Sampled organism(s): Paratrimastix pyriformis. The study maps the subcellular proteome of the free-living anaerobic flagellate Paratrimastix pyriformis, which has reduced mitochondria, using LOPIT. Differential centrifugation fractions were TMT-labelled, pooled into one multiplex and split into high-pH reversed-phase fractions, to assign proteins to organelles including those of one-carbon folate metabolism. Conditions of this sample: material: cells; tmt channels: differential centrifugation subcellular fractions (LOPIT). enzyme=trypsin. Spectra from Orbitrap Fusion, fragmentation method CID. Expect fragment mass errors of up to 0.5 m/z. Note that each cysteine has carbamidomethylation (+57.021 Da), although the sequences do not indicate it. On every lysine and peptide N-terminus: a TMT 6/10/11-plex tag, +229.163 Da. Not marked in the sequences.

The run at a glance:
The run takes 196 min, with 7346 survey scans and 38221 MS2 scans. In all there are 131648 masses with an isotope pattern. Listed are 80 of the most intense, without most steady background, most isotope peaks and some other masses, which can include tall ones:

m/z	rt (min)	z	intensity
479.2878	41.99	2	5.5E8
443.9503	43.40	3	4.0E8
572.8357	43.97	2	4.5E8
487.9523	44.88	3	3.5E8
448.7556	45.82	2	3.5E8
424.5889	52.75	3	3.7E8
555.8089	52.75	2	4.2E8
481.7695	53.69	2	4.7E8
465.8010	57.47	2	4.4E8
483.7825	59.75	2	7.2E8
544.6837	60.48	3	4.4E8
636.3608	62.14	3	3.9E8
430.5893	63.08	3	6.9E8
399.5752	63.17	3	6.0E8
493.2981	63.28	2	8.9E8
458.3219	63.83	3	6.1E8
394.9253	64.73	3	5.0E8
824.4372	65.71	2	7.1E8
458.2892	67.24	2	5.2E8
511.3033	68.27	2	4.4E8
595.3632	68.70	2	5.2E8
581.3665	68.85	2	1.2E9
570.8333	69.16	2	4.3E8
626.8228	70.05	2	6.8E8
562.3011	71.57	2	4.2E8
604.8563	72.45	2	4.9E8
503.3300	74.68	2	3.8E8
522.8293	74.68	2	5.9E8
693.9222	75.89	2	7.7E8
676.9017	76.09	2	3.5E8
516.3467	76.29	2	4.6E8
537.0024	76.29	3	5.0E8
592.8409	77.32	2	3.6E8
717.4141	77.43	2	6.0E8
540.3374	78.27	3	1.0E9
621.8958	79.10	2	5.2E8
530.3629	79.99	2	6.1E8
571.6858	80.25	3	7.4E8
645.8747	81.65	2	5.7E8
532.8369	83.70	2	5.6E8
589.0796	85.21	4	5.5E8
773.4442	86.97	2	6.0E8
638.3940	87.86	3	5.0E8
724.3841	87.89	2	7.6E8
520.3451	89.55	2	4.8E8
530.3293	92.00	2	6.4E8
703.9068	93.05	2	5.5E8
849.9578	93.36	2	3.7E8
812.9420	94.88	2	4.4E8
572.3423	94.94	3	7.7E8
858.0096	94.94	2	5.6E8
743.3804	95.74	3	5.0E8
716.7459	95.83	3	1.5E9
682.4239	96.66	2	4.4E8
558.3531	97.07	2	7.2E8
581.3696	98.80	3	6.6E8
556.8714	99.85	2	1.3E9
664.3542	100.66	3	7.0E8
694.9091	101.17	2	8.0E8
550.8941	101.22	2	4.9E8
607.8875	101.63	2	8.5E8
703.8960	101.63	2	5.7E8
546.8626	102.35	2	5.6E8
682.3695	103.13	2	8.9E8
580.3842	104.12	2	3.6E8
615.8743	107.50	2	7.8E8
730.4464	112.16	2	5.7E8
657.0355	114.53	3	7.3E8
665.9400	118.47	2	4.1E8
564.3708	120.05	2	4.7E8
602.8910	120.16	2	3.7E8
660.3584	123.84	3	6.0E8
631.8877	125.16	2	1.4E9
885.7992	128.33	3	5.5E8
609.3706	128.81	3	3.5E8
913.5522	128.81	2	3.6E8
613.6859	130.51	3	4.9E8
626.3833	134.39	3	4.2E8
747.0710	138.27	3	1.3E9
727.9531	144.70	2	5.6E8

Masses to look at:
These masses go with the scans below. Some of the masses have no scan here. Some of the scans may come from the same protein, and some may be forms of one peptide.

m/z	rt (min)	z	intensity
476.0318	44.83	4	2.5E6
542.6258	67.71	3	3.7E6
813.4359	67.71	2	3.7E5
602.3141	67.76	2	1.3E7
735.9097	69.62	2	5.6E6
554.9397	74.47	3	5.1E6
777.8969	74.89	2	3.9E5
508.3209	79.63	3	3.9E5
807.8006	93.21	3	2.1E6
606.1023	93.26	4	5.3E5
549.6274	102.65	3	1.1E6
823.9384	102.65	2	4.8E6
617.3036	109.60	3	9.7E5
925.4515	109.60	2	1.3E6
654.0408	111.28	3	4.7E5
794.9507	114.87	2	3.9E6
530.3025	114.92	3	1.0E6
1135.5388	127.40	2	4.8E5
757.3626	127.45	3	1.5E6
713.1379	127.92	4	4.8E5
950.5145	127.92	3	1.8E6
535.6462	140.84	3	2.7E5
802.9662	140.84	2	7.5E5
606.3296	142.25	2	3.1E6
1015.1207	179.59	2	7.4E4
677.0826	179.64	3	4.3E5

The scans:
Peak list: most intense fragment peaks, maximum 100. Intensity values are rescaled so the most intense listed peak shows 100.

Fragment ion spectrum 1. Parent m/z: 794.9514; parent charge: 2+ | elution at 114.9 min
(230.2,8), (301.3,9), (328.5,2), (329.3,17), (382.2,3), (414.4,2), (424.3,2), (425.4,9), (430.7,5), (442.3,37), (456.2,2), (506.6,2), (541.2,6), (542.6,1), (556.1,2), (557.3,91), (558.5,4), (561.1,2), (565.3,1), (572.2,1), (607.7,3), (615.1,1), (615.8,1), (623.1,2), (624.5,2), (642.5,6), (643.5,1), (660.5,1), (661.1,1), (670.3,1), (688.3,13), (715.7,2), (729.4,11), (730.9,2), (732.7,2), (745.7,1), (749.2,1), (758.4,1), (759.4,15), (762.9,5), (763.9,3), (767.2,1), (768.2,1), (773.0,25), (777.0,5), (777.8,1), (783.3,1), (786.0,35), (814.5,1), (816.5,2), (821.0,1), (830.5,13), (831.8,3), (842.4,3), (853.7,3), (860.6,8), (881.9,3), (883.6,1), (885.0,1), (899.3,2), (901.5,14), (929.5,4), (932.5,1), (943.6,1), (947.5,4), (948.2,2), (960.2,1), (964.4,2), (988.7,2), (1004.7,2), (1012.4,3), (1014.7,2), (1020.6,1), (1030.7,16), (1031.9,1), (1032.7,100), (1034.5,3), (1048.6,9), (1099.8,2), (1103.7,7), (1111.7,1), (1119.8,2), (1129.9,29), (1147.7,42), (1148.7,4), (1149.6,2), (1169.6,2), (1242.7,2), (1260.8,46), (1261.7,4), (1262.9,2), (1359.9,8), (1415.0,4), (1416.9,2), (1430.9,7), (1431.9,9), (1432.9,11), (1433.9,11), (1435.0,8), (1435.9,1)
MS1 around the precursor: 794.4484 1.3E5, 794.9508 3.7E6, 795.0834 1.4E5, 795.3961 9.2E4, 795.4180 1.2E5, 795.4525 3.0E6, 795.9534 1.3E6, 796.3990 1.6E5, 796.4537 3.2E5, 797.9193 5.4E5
Sequences that fit: {"VLDMATSTVPIGR": "99%"}
Protein: Malate dehydrogenase (PAPYR_213, A0ABQ8UWY7)
Interpreted peaks:
- 301.3: a1
- 329.3: b1
- 425.4: y4-NH3 or b2-NH3
- 442.3: y4 or b2
- 557.3: b3
- 558.5: b3 M+1
- 642.5: y6
- 643.5: y6 M+1
- 688.3: b4
- 729.4: y7
- 759.4: b5
- 786.0: precursor-H2O²⁺
- 830.5: y8
- 842.4: b6-H2O
- 860.6: b6
- 901.5: y9
- 929.5: b7-H2O
- 947.5: b7
- 1014.7: y10-H2O
- 1030.7: b8-H2O
- 1032.7: y10
- 1048.6: b8
- 1147.7: y11 or b9
- 1260.8: y12
- 1261.7: y12 M+1
- 1415.0: b12

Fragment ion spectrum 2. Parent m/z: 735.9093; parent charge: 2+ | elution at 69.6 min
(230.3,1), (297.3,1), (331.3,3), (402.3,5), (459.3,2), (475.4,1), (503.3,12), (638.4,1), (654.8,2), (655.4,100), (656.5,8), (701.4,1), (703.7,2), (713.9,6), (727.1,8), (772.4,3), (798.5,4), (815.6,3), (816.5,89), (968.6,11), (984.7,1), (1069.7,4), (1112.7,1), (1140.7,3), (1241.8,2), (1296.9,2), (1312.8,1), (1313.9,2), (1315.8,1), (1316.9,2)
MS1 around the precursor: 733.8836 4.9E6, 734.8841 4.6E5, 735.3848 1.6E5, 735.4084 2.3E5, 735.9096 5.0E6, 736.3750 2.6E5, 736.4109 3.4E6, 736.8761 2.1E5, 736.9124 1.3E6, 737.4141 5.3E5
Sequences that fit: {"TATPTDPAQLAR": "99%"}
Protein: non-specific serine/threonine protein kinase (PAPYR_9415, A0ABQ8U8H0)
Interpreted peaks:
- 331.3: b1
- 402.3: b2
- 475.4: a3
- 503.3: b3
- 655.4: y6
- 656.5: y6 M+1
- 727.1: precursor-H2O²⁺
- 798.5: b6-H2O
- 816.5: b6
- 968.6: y9
- 984.7: b8
- 1069.7: y10
- 1112.7: b9
- 1140.7: y11

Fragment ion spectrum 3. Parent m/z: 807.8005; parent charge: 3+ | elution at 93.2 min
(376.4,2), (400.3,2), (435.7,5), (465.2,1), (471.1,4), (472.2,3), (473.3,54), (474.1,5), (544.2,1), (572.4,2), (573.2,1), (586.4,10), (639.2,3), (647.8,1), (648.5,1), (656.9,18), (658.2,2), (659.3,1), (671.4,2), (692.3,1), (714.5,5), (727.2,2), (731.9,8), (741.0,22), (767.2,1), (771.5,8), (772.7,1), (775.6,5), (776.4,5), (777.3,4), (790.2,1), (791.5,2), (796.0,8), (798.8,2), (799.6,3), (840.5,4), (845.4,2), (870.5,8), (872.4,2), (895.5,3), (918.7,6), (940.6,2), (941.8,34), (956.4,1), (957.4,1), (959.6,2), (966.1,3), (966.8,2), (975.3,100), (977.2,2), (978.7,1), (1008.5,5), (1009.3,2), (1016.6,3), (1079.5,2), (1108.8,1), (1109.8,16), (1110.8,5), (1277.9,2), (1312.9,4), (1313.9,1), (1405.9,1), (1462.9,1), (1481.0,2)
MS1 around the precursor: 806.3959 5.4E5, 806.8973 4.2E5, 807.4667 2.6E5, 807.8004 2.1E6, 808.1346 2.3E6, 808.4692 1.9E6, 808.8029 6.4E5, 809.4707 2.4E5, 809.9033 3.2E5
Sequences that fit: {"LTQVQAAPAPAQGSTGQLPK": "99%"}
Protein: Nickel-dependent lactate racemase (PAPYR_8454, A0ABQ8UAL0)
Interpreted peaks:
- 376.4: y1
- 473.3: y2
- 474.1: y2 M+1
- 572.4: b3
- 586.4: y3
- 656.9: y11²⁺
- 671.4: b4
- 714.5: y4
- 731.9: b13²⁺ or y13-H2O²⁺
- 741.0: y13²⁺
- 771.5: y5
- 775.6: b14²⁺
- 776.4: y14²⁺
- 799.6: b5
- 870.5: b6
- 918.7: b17²⁺
- 941.8: b7
- 959.6: y7
- 966.1: b18-H2O²⁺
- 975.3: b18²⁺
- 1016.6: y8
- 1109.8: b9
- 1110.8: b9 M+1
- 1312.9: y11
- 1313.9: y11 M+1

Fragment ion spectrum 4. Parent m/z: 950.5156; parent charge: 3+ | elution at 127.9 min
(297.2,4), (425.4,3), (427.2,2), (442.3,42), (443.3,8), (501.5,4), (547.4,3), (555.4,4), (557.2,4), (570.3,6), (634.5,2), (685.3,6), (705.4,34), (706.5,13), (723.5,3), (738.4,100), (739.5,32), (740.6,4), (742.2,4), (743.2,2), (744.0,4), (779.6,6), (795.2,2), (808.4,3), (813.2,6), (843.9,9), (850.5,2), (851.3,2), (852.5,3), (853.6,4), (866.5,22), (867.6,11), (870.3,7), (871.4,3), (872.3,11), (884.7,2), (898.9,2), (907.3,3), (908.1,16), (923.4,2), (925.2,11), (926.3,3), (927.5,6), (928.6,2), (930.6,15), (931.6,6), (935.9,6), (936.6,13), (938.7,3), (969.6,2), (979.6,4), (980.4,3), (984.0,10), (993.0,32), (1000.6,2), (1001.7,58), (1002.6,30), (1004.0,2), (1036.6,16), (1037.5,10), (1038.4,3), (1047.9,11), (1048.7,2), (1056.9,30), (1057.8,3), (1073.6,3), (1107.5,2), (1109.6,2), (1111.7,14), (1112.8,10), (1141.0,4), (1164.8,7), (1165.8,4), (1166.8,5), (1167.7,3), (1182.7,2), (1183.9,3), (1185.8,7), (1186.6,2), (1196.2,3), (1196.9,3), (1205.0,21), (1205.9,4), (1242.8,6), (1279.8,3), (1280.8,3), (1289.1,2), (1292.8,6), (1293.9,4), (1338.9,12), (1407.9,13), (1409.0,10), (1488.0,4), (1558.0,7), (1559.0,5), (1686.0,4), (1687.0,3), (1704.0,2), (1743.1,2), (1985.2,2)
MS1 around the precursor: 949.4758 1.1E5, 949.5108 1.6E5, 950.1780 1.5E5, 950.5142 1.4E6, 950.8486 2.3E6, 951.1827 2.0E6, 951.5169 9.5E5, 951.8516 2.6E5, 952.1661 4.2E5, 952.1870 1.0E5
Sequences that fit: {"LGFSAPQAPSGPFAGAGAGLQPAQPAVR": "99%"}
Protein: non-specific serine/threonine protein kinase (PAPYR_9415, A0ABQ8U8H0)
Interpreted peaks:
- 442.3: y4
- 443.3: y4 M+1
- 547.4: b3
- 570.3: y5
- 634.5: b4
- 705.4: b5
- 706.5: b5 M+1
- 738.4: y7
- 739.5: y7 M+1
- 779.6: b14²⁺
- 843.9: b16²⁺
- 866.5: y8
- 867.6: y8 M+1
- 872.3: b17²⁺
- 925.2: y20²⁺
- 930.6: b7
- 931.6: b7 M+1
- 979.6: y9
- 980.4: y9 M+1
- 993.0: b20²⁺
- 1001.7: b8
- 1002.6: b8 M+1
- 1036.6: y10
- 1037.5: y10 M+1
- 1056.9: b21²⁺
- 1164.8: y12
- 1165.8: y12 M+1
- 1185.8: b10
- 1186.6: b10 M+1
- 1205.0: b24²⁺
- 1242.8: b11
- 1279.8: b26-H2O²⁺
- 1292.8: y14
- 1293.9: y14 M+1
- 1558.0: b14
- 1559.0: b14 M+1
- 1686.0: b16
- 1687.0: b16 M+1

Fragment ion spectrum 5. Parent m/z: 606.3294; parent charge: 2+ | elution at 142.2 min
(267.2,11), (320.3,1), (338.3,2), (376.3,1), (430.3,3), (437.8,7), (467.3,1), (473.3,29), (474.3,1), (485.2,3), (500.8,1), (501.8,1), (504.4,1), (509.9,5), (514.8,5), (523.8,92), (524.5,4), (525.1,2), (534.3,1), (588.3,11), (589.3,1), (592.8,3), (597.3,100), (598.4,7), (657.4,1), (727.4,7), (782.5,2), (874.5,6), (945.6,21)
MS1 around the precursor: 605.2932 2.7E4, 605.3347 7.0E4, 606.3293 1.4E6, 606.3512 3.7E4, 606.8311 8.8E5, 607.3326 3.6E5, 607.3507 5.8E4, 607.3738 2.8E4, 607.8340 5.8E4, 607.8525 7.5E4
Sequences that fit: {"SLPAEFATF": "99%"}
Protein: non-specific serine/threonine protein kinase (PAPYR_9415, A0ABQ8U8H0)
Interpreted peaks:
- 267.2: y2
- 338.3: y3
- 430.3: b2
- 467.3: y4-H2O
- 485.2: y4
- 597.3: precursor-H2O²⁺
- 727.4: b5
- 782.5: y7
- 874.5: b6
- 945.6: b7

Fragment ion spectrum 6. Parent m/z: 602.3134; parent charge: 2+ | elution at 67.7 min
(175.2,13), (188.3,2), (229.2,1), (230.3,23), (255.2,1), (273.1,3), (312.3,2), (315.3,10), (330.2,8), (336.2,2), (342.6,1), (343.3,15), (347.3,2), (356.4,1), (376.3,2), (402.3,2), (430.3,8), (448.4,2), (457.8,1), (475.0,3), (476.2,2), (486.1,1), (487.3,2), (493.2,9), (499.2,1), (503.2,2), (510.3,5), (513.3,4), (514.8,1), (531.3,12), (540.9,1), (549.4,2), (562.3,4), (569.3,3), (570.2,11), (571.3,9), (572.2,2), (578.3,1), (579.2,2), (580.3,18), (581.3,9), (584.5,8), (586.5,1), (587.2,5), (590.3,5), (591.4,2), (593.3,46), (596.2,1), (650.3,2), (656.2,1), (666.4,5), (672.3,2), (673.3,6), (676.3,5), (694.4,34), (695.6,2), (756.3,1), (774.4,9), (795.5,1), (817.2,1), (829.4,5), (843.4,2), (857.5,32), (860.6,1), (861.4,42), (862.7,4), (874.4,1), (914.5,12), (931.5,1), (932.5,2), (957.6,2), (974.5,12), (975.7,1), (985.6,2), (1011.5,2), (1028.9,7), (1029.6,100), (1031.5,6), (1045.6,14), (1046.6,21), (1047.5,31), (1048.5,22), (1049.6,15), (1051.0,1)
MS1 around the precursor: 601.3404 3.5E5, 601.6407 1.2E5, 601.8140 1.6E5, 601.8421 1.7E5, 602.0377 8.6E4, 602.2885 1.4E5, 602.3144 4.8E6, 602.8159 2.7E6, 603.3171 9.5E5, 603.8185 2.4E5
Sequences that fit: {"LSTYYGDR": "99%"}
Protein: Malate dehydrogenase (PAPYR_213, A0ABQ8UWY7)
Interpreted peaks:
- 175.2: y1
- 273.1: y2-NH3
- 315.3: a1
- 330.2: y3-NH3
- 343.3: b1
- 347.3: y3
- 430.3: b2
- 493.2: y4-NH3
- 510.3: y4
- 513.3: b3-H2O
- 531.3: b3
- 593.3: precursor-H2O²⁺
- 666.4: a4
- 673.3: y5
- 694.4: b4
- 774.4: y6
- 843.4: y7-H2O
- 857.5: b5
- 861.4: y7
- 914.5: b6
- 1011.5: b7-H2O
- 1029.6: b7

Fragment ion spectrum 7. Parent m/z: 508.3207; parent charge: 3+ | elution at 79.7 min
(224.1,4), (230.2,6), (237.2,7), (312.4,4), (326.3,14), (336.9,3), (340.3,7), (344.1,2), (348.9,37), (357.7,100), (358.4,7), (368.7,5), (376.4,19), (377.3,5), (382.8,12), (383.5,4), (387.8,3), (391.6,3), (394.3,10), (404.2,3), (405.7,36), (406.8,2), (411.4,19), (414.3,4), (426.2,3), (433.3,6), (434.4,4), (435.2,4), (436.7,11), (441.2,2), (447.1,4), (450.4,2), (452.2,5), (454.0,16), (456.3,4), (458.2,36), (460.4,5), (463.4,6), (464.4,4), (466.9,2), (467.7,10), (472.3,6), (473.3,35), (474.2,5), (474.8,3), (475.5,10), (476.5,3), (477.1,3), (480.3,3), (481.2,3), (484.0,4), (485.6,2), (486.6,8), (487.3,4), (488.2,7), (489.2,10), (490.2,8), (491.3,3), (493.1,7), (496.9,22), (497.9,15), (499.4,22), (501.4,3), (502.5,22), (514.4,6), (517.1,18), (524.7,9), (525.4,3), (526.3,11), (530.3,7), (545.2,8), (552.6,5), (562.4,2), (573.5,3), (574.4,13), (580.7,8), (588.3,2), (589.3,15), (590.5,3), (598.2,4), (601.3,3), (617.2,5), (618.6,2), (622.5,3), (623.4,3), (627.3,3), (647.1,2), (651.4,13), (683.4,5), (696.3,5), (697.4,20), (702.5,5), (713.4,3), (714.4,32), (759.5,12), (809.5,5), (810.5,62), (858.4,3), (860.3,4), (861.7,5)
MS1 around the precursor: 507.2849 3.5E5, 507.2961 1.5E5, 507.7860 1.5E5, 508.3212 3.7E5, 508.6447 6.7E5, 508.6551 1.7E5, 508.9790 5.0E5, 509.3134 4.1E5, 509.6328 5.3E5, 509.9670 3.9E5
Sequences that fit: {"NLGHIGINVK": "99%"}
Protein: Syntaxin 5 (PAPYR_2339, A0ABQ8USI1)
Interpreted peaks:
- 326.3: b4²⁺
- 344.1: b1
- 376.4: y1
- 377.3: y1 M+1
- 382.8: b5²⁺
- 411.4: b6²⁺
- 436.7: y6²⁺
- 467.7: b7²⁺
- 475.5: y2
- 476.5: y2 M+1
- 502.5: precursor-H2O³⁺
- 514.4: b3
- 524.7: b8²⁺
- 574.4: b9²⁺
- 589.3: y3
- 651.4: b4
- 702.5: y4
- 759.5: y5

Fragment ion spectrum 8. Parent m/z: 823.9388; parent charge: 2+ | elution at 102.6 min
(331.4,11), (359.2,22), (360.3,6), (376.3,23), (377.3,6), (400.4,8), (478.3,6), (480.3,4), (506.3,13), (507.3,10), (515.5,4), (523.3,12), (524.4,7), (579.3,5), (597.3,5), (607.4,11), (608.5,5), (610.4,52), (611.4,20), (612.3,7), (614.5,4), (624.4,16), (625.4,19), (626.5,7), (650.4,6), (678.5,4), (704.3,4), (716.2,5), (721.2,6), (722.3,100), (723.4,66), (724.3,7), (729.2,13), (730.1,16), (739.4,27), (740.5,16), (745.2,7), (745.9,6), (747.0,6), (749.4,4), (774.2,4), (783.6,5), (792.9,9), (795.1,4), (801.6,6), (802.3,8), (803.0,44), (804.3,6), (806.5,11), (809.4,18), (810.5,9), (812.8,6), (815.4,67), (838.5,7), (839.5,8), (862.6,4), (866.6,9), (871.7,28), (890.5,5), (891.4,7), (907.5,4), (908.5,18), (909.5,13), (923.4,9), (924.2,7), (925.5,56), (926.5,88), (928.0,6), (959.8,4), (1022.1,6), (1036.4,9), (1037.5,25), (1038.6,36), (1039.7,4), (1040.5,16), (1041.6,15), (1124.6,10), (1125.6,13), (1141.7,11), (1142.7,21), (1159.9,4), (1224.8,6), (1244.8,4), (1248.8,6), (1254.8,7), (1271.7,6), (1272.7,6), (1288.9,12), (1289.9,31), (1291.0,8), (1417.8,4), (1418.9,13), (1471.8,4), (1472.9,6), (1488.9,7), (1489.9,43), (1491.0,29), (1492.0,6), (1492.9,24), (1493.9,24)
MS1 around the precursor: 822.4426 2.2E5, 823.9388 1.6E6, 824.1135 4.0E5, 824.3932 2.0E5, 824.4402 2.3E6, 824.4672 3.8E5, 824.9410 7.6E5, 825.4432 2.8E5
Sequences that fit: {"EFTDSVESFK": "99%"}
Protein: Syntaxin 5 (PAPYR_2339, A0ABQ8USI1)
Interpreted peaks:
- 331.4: a1
- 359.2: b1
- 360.3: b1 M+1
- 376.3: y1
- 377.3: y1 M+1
- 478.3: a2
- 506.3: b2
- 523.3: y2
- 579.3: a3
- 607.4: b3
- 608.5: b3 M+1
- 610.4: y3
- 611.4: y3 M+1
- 704.3: b4-H2O
- 722.3: b4
- 739.4: y4
- 740.5: y4 M+1
- 809.4: b5
- 810.5: b5 M+1
- 815.4: precursor-H2O²⁺
- 838.5: y5
- 890.5: b6-H2O
- 907.5: y6-H2O
- 908.5: b6
- 909.5: b6 M+1
- 925.5: y6
- 1037.5: b7
- 1040.5: y7
- 1124.6: b8 or y8-NH3
- 1141.7: y8

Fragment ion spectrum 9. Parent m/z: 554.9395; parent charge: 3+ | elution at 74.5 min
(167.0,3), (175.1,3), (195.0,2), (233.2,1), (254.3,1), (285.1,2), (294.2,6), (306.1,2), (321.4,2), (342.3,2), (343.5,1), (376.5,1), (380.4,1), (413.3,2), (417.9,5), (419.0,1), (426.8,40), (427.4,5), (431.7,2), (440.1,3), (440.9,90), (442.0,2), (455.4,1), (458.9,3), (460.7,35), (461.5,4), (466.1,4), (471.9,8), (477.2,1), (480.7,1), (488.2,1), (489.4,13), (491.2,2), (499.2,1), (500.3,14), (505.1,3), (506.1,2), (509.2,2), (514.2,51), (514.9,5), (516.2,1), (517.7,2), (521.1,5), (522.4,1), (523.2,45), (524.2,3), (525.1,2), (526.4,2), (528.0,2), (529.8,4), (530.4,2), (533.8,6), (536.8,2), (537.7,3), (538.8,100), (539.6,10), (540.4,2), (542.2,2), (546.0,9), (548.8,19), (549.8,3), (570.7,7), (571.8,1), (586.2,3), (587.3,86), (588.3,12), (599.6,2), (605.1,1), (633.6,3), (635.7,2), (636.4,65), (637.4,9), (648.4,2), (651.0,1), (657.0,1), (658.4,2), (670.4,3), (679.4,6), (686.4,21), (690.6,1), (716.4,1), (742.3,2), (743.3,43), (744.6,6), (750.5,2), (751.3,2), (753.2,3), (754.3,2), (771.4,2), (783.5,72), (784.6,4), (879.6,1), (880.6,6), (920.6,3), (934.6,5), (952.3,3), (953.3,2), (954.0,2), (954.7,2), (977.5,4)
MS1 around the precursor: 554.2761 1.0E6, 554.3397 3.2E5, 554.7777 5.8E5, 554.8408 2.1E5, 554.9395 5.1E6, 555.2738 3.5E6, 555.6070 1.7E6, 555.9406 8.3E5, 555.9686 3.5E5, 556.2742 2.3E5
Sequences that fit: {"NQDVGHFIGCMR": "99%"}
Protein: Malate dehydrogenase (PAPYR_213, A0ABQ8UWY7)
Interpreted peaks:
- 175.1: y1
- 440.9: b6²⁺ or y11³⁺
- 460.7: y7²⁺
- 466.1: y3
- 489.4: y8²⁺
- 514.2: b7²⁺
- 523.2: y4
- 524.2: y4 M+1
- 538.8: y9²⁺
- 548.8: precursor-H2O³⁺
- 587.3: b3
- 588.3: b3 M+1
- 636.4: y5
- 637.4: y5 M+1
- 679.4: b10²⁺
- 686.4: b4
- 743.3: b5
- 783.5: y6
- 784.6: y6 M+1
- 880.6: b6
- 977.5: y8

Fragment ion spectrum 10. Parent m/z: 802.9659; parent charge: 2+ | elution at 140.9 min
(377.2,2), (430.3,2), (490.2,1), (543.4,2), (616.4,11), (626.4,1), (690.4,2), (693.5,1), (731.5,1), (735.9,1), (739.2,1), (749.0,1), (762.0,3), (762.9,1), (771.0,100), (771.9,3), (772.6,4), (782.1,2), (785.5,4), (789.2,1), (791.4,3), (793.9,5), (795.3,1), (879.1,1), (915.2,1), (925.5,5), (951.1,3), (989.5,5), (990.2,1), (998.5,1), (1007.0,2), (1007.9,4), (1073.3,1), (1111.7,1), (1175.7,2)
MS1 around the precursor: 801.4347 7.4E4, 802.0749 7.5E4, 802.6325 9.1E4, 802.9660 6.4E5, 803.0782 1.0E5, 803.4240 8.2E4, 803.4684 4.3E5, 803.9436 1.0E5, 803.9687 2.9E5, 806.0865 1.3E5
Sequences that fit: {"TVLM[+15.9949]LADQLISR": "90%"}
Protein: non-specific serine/threonine protein kinase (PAPYR_9415, A0ABQ8U8H0)
Interpreted peaks:
- 616.4: y5
- 793.9: precursor-H2O²⁺
- 989.5: b7

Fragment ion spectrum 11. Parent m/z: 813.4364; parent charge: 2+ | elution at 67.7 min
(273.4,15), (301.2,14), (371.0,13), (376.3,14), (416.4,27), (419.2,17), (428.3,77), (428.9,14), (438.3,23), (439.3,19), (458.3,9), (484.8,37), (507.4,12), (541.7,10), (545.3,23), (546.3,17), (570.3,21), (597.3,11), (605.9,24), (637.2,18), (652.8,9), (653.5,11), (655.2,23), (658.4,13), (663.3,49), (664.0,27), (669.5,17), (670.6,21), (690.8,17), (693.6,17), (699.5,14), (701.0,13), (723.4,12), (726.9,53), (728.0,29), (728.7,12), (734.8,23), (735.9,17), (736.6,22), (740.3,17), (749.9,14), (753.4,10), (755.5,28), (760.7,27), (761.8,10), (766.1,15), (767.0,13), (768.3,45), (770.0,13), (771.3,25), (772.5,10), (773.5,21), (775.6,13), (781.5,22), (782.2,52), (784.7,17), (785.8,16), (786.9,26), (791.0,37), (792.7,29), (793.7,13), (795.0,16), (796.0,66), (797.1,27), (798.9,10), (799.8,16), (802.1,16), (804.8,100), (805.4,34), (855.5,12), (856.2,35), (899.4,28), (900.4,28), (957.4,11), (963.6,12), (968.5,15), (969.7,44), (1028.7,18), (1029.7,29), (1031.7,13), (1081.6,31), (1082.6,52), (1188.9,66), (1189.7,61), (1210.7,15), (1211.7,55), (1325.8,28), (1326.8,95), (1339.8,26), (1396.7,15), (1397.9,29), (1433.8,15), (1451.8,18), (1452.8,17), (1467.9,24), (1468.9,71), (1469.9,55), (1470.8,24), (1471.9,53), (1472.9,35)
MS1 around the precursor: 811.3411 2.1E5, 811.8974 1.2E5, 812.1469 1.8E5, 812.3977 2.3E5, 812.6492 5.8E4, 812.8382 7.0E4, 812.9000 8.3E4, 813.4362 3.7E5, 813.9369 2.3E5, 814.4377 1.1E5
Sequences that fit: {"AHCEQIIEQLR": "99%"}
Protein: Syntaxin 5 (PAPYR_2339, A0ABQ8USI1)
Interpreted peaks:
- 273.4: a1
- 301.2: b1
- 416.4: y3
- 428.3: b5²⁺
- 438.3: b2
- 484.8: b6²⁺
- 545.3: y4
- 570.3: a3
- 658.4: y5
- 663.3: y10²⁺
- 771.3: y6
- 772.5: y6 M+1
- 804.8: precursor-H2O²⁺
- 855.5: b5
- 899.4: y7
- 968.5: b6
- 1028.7: y8
- 1081.6: b7
- 1188.9: y9
- 1189.7: y9 M+1
- 1210.7: b8
- 1325.8: y10
- 1433.8: b10-H2O
- 1451.8: b10
- 1452.8: b10 M+1

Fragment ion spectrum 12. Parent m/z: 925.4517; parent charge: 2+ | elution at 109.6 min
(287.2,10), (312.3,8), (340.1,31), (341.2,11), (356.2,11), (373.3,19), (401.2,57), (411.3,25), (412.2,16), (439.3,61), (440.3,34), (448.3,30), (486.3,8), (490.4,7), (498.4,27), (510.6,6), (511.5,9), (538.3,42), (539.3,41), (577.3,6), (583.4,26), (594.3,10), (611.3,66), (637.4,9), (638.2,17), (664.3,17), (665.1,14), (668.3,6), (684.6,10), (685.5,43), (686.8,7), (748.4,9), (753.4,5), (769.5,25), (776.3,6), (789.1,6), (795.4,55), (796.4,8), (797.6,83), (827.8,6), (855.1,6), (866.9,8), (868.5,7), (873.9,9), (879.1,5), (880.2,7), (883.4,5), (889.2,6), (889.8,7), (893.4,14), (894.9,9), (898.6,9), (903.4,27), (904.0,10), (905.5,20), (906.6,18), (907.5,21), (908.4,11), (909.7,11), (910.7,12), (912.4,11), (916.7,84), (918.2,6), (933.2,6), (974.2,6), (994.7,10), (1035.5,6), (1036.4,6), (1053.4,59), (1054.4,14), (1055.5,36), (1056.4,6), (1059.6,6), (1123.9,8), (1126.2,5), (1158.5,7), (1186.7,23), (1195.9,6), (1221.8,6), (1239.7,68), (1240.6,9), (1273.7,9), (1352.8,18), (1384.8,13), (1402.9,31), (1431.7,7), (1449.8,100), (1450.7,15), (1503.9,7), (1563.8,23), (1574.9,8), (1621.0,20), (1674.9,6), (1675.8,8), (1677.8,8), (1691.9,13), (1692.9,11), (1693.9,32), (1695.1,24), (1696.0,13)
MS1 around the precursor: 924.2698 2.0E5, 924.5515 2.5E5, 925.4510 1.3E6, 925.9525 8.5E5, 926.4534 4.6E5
Sequences that fit: {"GNPLWEEMSETATR": "99%"}
Protein: Nickel-dependent lactate racemase (PAPYR_8454, A0ABQ8UAL0)
Interpreted peaks:
- 287.2: b1
- 373.3: a2
- 401.2: b2
- 448.3: y4
- 498.4: b3
- 577.3: y5
- 583.4: a4
- 594.3: b4-NH3
- 611.3: b4
- 664.3: y6
- 769.5: a5
- 795.4: y7
- 796.4: y7 M+1
- 797.6: b5
- 898.6: a6
- 907.5: y8-NH3
- 908.4: y8-NH3 M+1
- 909.7: b6-NH3
- 916.7: precursor-H2O²⁺
- 1035.5: y9-H2O
- 1036.4: y9-NH3
- 1053.4: y9
- 1054.4: y9 M+1
- 1055.5: b7
- 1056.4: b7 M+1
- 1186.7: b8
- 1239.7: y10
- 1240.6: y10 M+1
- 1273.7: b9
- 1352.8: y11
- 1384.8: b10-H2O
- 1402.9: b10
- 1431.7: y12-H2O
- 1449.8: y12
- 1450.7: y12 M+1
- 1503.9: b11
- 1563.8: y13
- 1574.9: b12
- 1675.8: b13

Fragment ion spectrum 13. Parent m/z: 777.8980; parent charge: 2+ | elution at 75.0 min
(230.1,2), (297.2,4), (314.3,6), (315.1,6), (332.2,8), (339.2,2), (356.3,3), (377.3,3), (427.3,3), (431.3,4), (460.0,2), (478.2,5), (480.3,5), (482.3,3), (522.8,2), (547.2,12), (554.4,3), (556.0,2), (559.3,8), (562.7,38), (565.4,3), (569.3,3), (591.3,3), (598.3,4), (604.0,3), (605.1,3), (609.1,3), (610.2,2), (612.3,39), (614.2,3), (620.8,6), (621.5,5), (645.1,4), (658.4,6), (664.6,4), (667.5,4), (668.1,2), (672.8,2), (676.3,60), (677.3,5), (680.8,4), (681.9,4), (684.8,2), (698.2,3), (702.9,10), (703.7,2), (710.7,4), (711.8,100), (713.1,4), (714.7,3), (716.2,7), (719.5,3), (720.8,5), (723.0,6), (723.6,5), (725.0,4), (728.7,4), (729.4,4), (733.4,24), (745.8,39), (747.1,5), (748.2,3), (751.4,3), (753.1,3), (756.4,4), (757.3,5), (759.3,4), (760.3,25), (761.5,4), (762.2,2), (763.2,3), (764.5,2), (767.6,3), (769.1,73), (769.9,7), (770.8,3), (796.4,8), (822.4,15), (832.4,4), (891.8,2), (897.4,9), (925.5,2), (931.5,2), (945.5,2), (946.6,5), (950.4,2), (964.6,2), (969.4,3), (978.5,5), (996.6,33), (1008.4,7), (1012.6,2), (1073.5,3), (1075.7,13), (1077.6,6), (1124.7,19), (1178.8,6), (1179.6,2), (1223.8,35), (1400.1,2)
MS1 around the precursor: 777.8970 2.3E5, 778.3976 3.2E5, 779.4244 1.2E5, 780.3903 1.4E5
Sequences that fit: {"HDQWTVQVQAN": "99%"}
Protein: Nickel-dependent lactate racemase (PAPYR_8454, A0ABQ8UAL0)
Interpreted peaks:
- 314.3: y3-H2O
- 332.2: y3
- 431.3: y4
- 482.3: b2
- 559.3: y5
- 562.7: b7²⁺
- 612.3: b8²⁺
- 658.4: y6
- 676.3: b9²⁺
- 702.9: b10-H2O²⁺
- 711.8: b10²⁺
- 769.1: precursor-H2O²⁺
- 796.4: b4
- 897.4: b5
- 945.5: y8
- 978.5: b6-H2O
- 996.6: b6
- 1124.7: b7
- 1223.8: b8

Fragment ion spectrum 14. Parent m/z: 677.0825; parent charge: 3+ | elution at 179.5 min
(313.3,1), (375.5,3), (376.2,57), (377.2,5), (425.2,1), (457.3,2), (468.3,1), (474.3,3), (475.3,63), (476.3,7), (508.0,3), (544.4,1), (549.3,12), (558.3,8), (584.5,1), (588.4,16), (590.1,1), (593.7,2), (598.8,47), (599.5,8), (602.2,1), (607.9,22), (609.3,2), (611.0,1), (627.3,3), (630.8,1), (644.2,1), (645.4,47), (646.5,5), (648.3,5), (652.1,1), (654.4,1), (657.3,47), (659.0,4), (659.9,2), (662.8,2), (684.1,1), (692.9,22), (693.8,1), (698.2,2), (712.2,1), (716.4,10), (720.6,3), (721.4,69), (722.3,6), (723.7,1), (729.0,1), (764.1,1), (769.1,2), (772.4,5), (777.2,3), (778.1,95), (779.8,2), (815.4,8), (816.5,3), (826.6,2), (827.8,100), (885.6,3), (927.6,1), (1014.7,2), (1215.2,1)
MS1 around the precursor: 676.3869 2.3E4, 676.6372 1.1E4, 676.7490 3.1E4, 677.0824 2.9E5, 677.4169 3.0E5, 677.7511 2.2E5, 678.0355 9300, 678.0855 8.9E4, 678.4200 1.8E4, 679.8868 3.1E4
Sequences that fit: {"TN[+0.9840]GVGLLETVVAGLVK": "95%"}
Protein: Malate dehydrogenase (PAPYR_213, A0ABQ8UWY7)
Interpreted peaks:
- 376.2: y1
- 377.2: y1 M+1
- 475.3: y2
- 476.3: y2 M+1
- 508.0: b8²⁺
- 549.3: b9-H2O²⁺
- 558.3: b9²⁺
- 588.4: y3
- 598.8: b10-H2O²⁺
- 607.9: b10²⁺
- 645.4: y4
- 646.5: y4 M+1
- 648.3: b11-H2O²⁺
- 657.3: b11²⁺
- 692.9: b12²⁺
- 716.4: y5
- 721.4: b13²⁺
- 769.1: b14-H2O²⁺
- 772.4: b6
- 778.1: b14²⁺
- 815.4: y6
- 816.5: y6 M+1
- 827.8: b15²⁺
- 885.6: b7
- 1014.7: b8

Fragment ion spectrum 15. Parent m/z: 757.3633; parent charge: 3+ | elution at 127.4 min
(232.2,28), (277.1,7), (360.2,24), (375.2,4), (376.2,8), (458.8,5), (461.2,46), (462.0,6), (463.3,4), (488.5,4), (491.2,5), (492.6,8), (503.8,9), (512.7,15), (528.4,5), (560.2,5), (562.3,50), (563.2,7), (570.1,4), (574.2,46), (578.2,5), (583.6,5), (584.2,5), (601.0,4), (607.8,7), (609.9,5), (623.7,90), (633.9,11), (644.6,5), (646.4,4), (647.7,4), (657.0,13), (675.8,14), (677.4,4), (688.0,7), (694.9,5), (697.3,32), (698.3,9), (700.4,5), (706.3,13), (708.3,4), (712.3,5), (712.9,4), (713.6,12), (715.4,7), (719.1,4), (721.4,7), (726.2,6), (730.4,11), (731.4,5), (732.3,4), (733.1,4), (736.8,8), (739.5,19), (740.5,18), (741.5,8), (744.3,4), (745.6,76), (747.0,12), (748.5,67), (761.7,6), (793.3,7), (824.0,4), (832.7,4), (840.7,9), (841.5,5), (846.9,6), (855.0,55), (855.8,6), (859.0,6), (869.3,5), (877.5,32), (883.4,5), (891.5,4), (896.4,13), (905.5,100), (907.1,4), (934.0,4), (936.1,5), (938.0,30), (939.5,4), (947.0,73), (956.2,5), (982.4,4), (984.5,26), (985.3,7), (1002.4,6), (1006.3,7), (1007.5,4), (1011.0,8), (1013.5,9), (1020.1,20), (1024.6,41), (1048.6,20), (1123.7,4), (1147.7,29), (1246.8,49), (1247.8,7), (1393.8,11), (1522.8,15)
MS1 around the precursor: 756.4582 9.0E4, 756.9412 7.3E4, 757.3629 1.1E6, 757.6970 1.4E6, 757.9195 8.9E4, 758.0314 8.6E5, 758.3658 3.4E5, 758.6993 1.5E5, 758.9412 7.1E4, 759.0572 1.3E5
Sequences that fit: {"QGYQYDYVFEWTTQGR": "99%"}
Protein: non-specific serine/threonine protein kinase (PAPYR_9415, A0ABQ8U8H0)
Interpreted peaks:
- 232.2: y2
- 360.2: y3
- 461.2: y4
- 503.8: y8-H2O²⁺
- 512.7: y8²⁺
- 562.3: y5 or y9²⁺
- 623.7: b8²⁺
- 697.3: b9²⁺
- 706.3: b4
- 730.4: y6-H2O
- 748.5: y6
- 855.0: b11²⁺
- 877.5: y7
- 896.4: b12-H2O²⁺
- 905.5: b12²⁺
- 947.0: b13-H2O²⁺
- 956.2: b13²⁺
- 984.5: b6
- 985.3: b6 M+1
- 1011.0: b14-H2O²⁺
- 1020.1: b14²⁺
- 1024.6: y8
- 1048.6: b15²⁺
- 1123.7: y9
- 1147.7: b7
- 1246.8: b8
- 1247.8: b8 M+1
- 1393.8: b9
- 1522.8: b10

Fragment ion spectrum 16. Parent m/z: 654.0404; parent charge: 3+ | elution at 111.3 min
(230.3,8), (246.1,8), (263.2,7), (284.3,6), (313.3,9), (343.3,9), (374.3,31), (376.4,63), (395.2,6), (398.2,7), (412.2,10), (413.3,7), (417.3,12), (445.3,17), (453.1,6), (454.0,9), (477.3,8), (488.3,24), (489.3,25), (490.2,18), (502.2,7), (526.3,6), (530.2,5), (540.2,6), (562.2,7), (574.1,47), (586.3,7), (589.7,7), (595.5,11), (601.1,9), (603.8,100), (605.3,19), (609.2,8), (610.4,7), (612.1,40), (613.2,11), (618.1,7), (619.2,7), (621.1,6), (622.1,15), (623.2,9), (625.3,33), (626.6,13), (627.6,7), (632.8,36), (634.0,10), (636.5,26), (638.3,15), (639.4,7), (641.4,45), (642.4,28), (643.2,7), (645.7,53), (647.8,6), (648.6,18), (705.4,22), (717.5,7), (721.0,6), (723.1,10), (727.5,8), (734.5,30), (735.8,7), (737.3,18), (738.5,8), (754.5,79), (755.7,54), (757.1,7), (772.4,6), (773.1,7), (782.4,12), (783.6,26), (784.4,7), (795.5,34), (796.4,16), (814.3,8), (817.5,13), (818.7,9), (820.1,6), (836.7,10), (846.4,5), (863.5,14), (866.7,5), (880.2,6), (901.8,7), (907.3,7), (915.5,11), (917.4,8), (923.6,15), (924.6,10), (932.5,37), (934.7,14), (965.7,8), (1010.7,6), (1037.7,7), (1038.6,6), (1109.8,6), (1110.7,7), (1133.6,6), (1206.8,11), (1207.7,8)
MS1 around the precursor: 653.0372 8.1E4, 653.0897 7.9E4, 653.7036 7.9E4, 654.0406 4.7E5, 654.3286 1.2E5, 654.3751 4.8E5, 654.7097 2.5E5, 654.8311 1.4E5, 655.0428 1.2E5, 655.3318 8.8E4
Sequences that fit: {"LLGQLPWQGLHAQNR": "99%"}
Protein: non-specific serine/threonine protein kinase (PAPYR_9415, A0ABQ8U8H0)
Interpreted peaks:
- 313.3: y5²⁺
- 343.3: b1
- 398.2: y7²⁺
- 417.3: y3
- 488.3: y4
- 603.8: y10²⁺
- 612.1: b9²⁺
- 625.3: y5
- 641.4: b4
- 738.5: y6
- 754.5: b5
- 795.5: y7
- 796.4: y7 M+1
- 836.7: b13²⁺
- 923.6: y8
- 924.6: y8 M+1
- 1037.7: b7
- 1206.8: y10
- 1207.7: y10 M+1

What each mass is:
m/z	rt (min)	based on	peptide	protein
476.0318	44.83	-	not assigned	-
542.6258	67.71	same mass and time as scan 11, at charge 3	AHCEQIIEQLR	Syntaxin 5 (A0ABQ8USI1)
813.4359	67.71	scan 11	AHCEQIIEQLR	Syntaxin 5 (A0ABQ8USI1)
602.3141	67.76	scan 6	LSTYYGDR	Malate dehydrogenase (A0ABQ8UWY7)
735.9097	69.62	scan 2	TATPTDPAQLAR	non-specific serine/threonine protein kinase (A0ABQ8U8H0)
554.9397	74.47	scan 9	NQDVGHFIGCMR	Malate dehydrogenase (A0ABQ8UWY7)
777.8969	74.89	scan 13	HDQWTVQVQAN	Nickel-dependent lactate racemase (A0ABQ8UAL0)
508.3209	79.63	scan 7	NLGHIGINVK	Syntaxin 5 (A0ABQ8USI1)
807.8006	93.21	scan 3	LTQVQAAPAPAQGSTGQLPK	Nickel-dependent lactate racemase (A0ABQ8UAL0)
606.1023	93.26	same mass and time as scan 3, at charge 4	LTQVQAAPAPAQGSTGQLPK	Nickel-dependent lactate racemase (A0ABQ8UAL0)
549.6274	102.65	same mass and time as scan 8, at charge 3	EFTDSVESFK	Syntaxin 5 (A0ABQ8USI1)
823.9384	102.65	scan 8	EFTDSVESFK	Syntaxin 5 (A0ABQ8USI1)
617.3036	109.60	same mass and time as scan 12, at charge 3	GNPLWEEMSETATR	Nickel-dependent lactate racemase (A0ABQ8UAL0)
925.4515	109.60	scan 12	GNPLWEEMSETATR	Nickel-dependent lactate racemase (A0ABQ8UAL0)
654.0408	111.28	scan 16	LLGQLPWQGLHAQNR	non-specific serine/threonine protein kinase (A0ABQ8U8H0)
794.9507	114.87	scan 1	VLDMATSTVPIGR	Malate dehydrogenase (A0ABQ8UWY7)
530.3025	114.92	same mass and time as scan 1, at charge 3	VLDMATSTVPIGR	Malate dehydrogenase (A0ABQ8UWY7)
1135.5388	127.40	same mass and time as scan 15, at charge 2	QGYQYDYVFEWTTQGR	non-specific serine/threonine protein kinase (A0ABQ8U8H0)
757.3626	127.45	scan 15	QGYQYDYVFEWTTQGR	non-specific serine/threonine protein kinase (A0ABQ8U8H0)
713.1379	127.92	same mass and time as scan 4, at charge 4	LGFSAPQAPSGPFAGAGAGLQPAQPAVR	non-specific serine/threonine protein kinase (A0ABQ8U8H0)
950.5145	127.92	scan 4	LGFSAPQAPSGPFAGAGAGLQPAQPAVR	non-specific serine/threonine protein kinase (A0ABQ8U8H0)
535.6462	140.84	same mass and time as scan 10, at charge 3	TVLM[+15.9949]LADQLISR	non-specific serine/threonine protein kinase (A0ABQ8U8H0)
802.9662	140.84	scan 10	TVLM[+15.9949]LADQLISR	non-specific serine/threonine protein kinase (A0ABQ8U8H0)
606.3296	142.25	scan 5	SLPAEFATF	non-specific serine/threonine protein kinase (A0ABQ8U8H0)
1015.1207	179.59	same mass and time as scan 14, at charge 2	TN[+0.9840]GVGLLETVVAGLVK	Malate dehydrogenase (A0ABQ8UWY7)
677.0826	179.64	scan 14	TN[+0.9840]GVGLLETVVAGLVK	Malate dehydrogenase (A0ABQ8UWY7)

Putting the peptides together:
- Scans 1, 6, 9 and 14: 4 peptides of Malate dehydrogenase (PAPYR_213, A0ABQ8UWY7). These scans cover residues 766-773, 890-902, 984-995 and 1044-1059 of its 1080 residues.
- Scans 2, 4, 5, 10, 15 and 16: 6 peptides of non-specific serine/threonine protein kinase (PAPYR_9415, A0ABQ8U8H0). These scans cover residues 151-162, 254-268, 290-298, 327-342, 441-452 and 459-486 of its 498 residues.
- Scans 3, 12 and 13: 3 peptides of Nickel-dependent lactate racemase (PAPYR_8454, A0ABQ8UAL0). These scans cover residues 211-244 and 366-376 of its 452 residues.
- Scans 7, 8 and 11: 3 peptides of Syntaxin 5 (PAPYR_2339, A0ABQ8USI1). These scans cover residues 6-15, 51-60 and 114-124 of its 306 residues.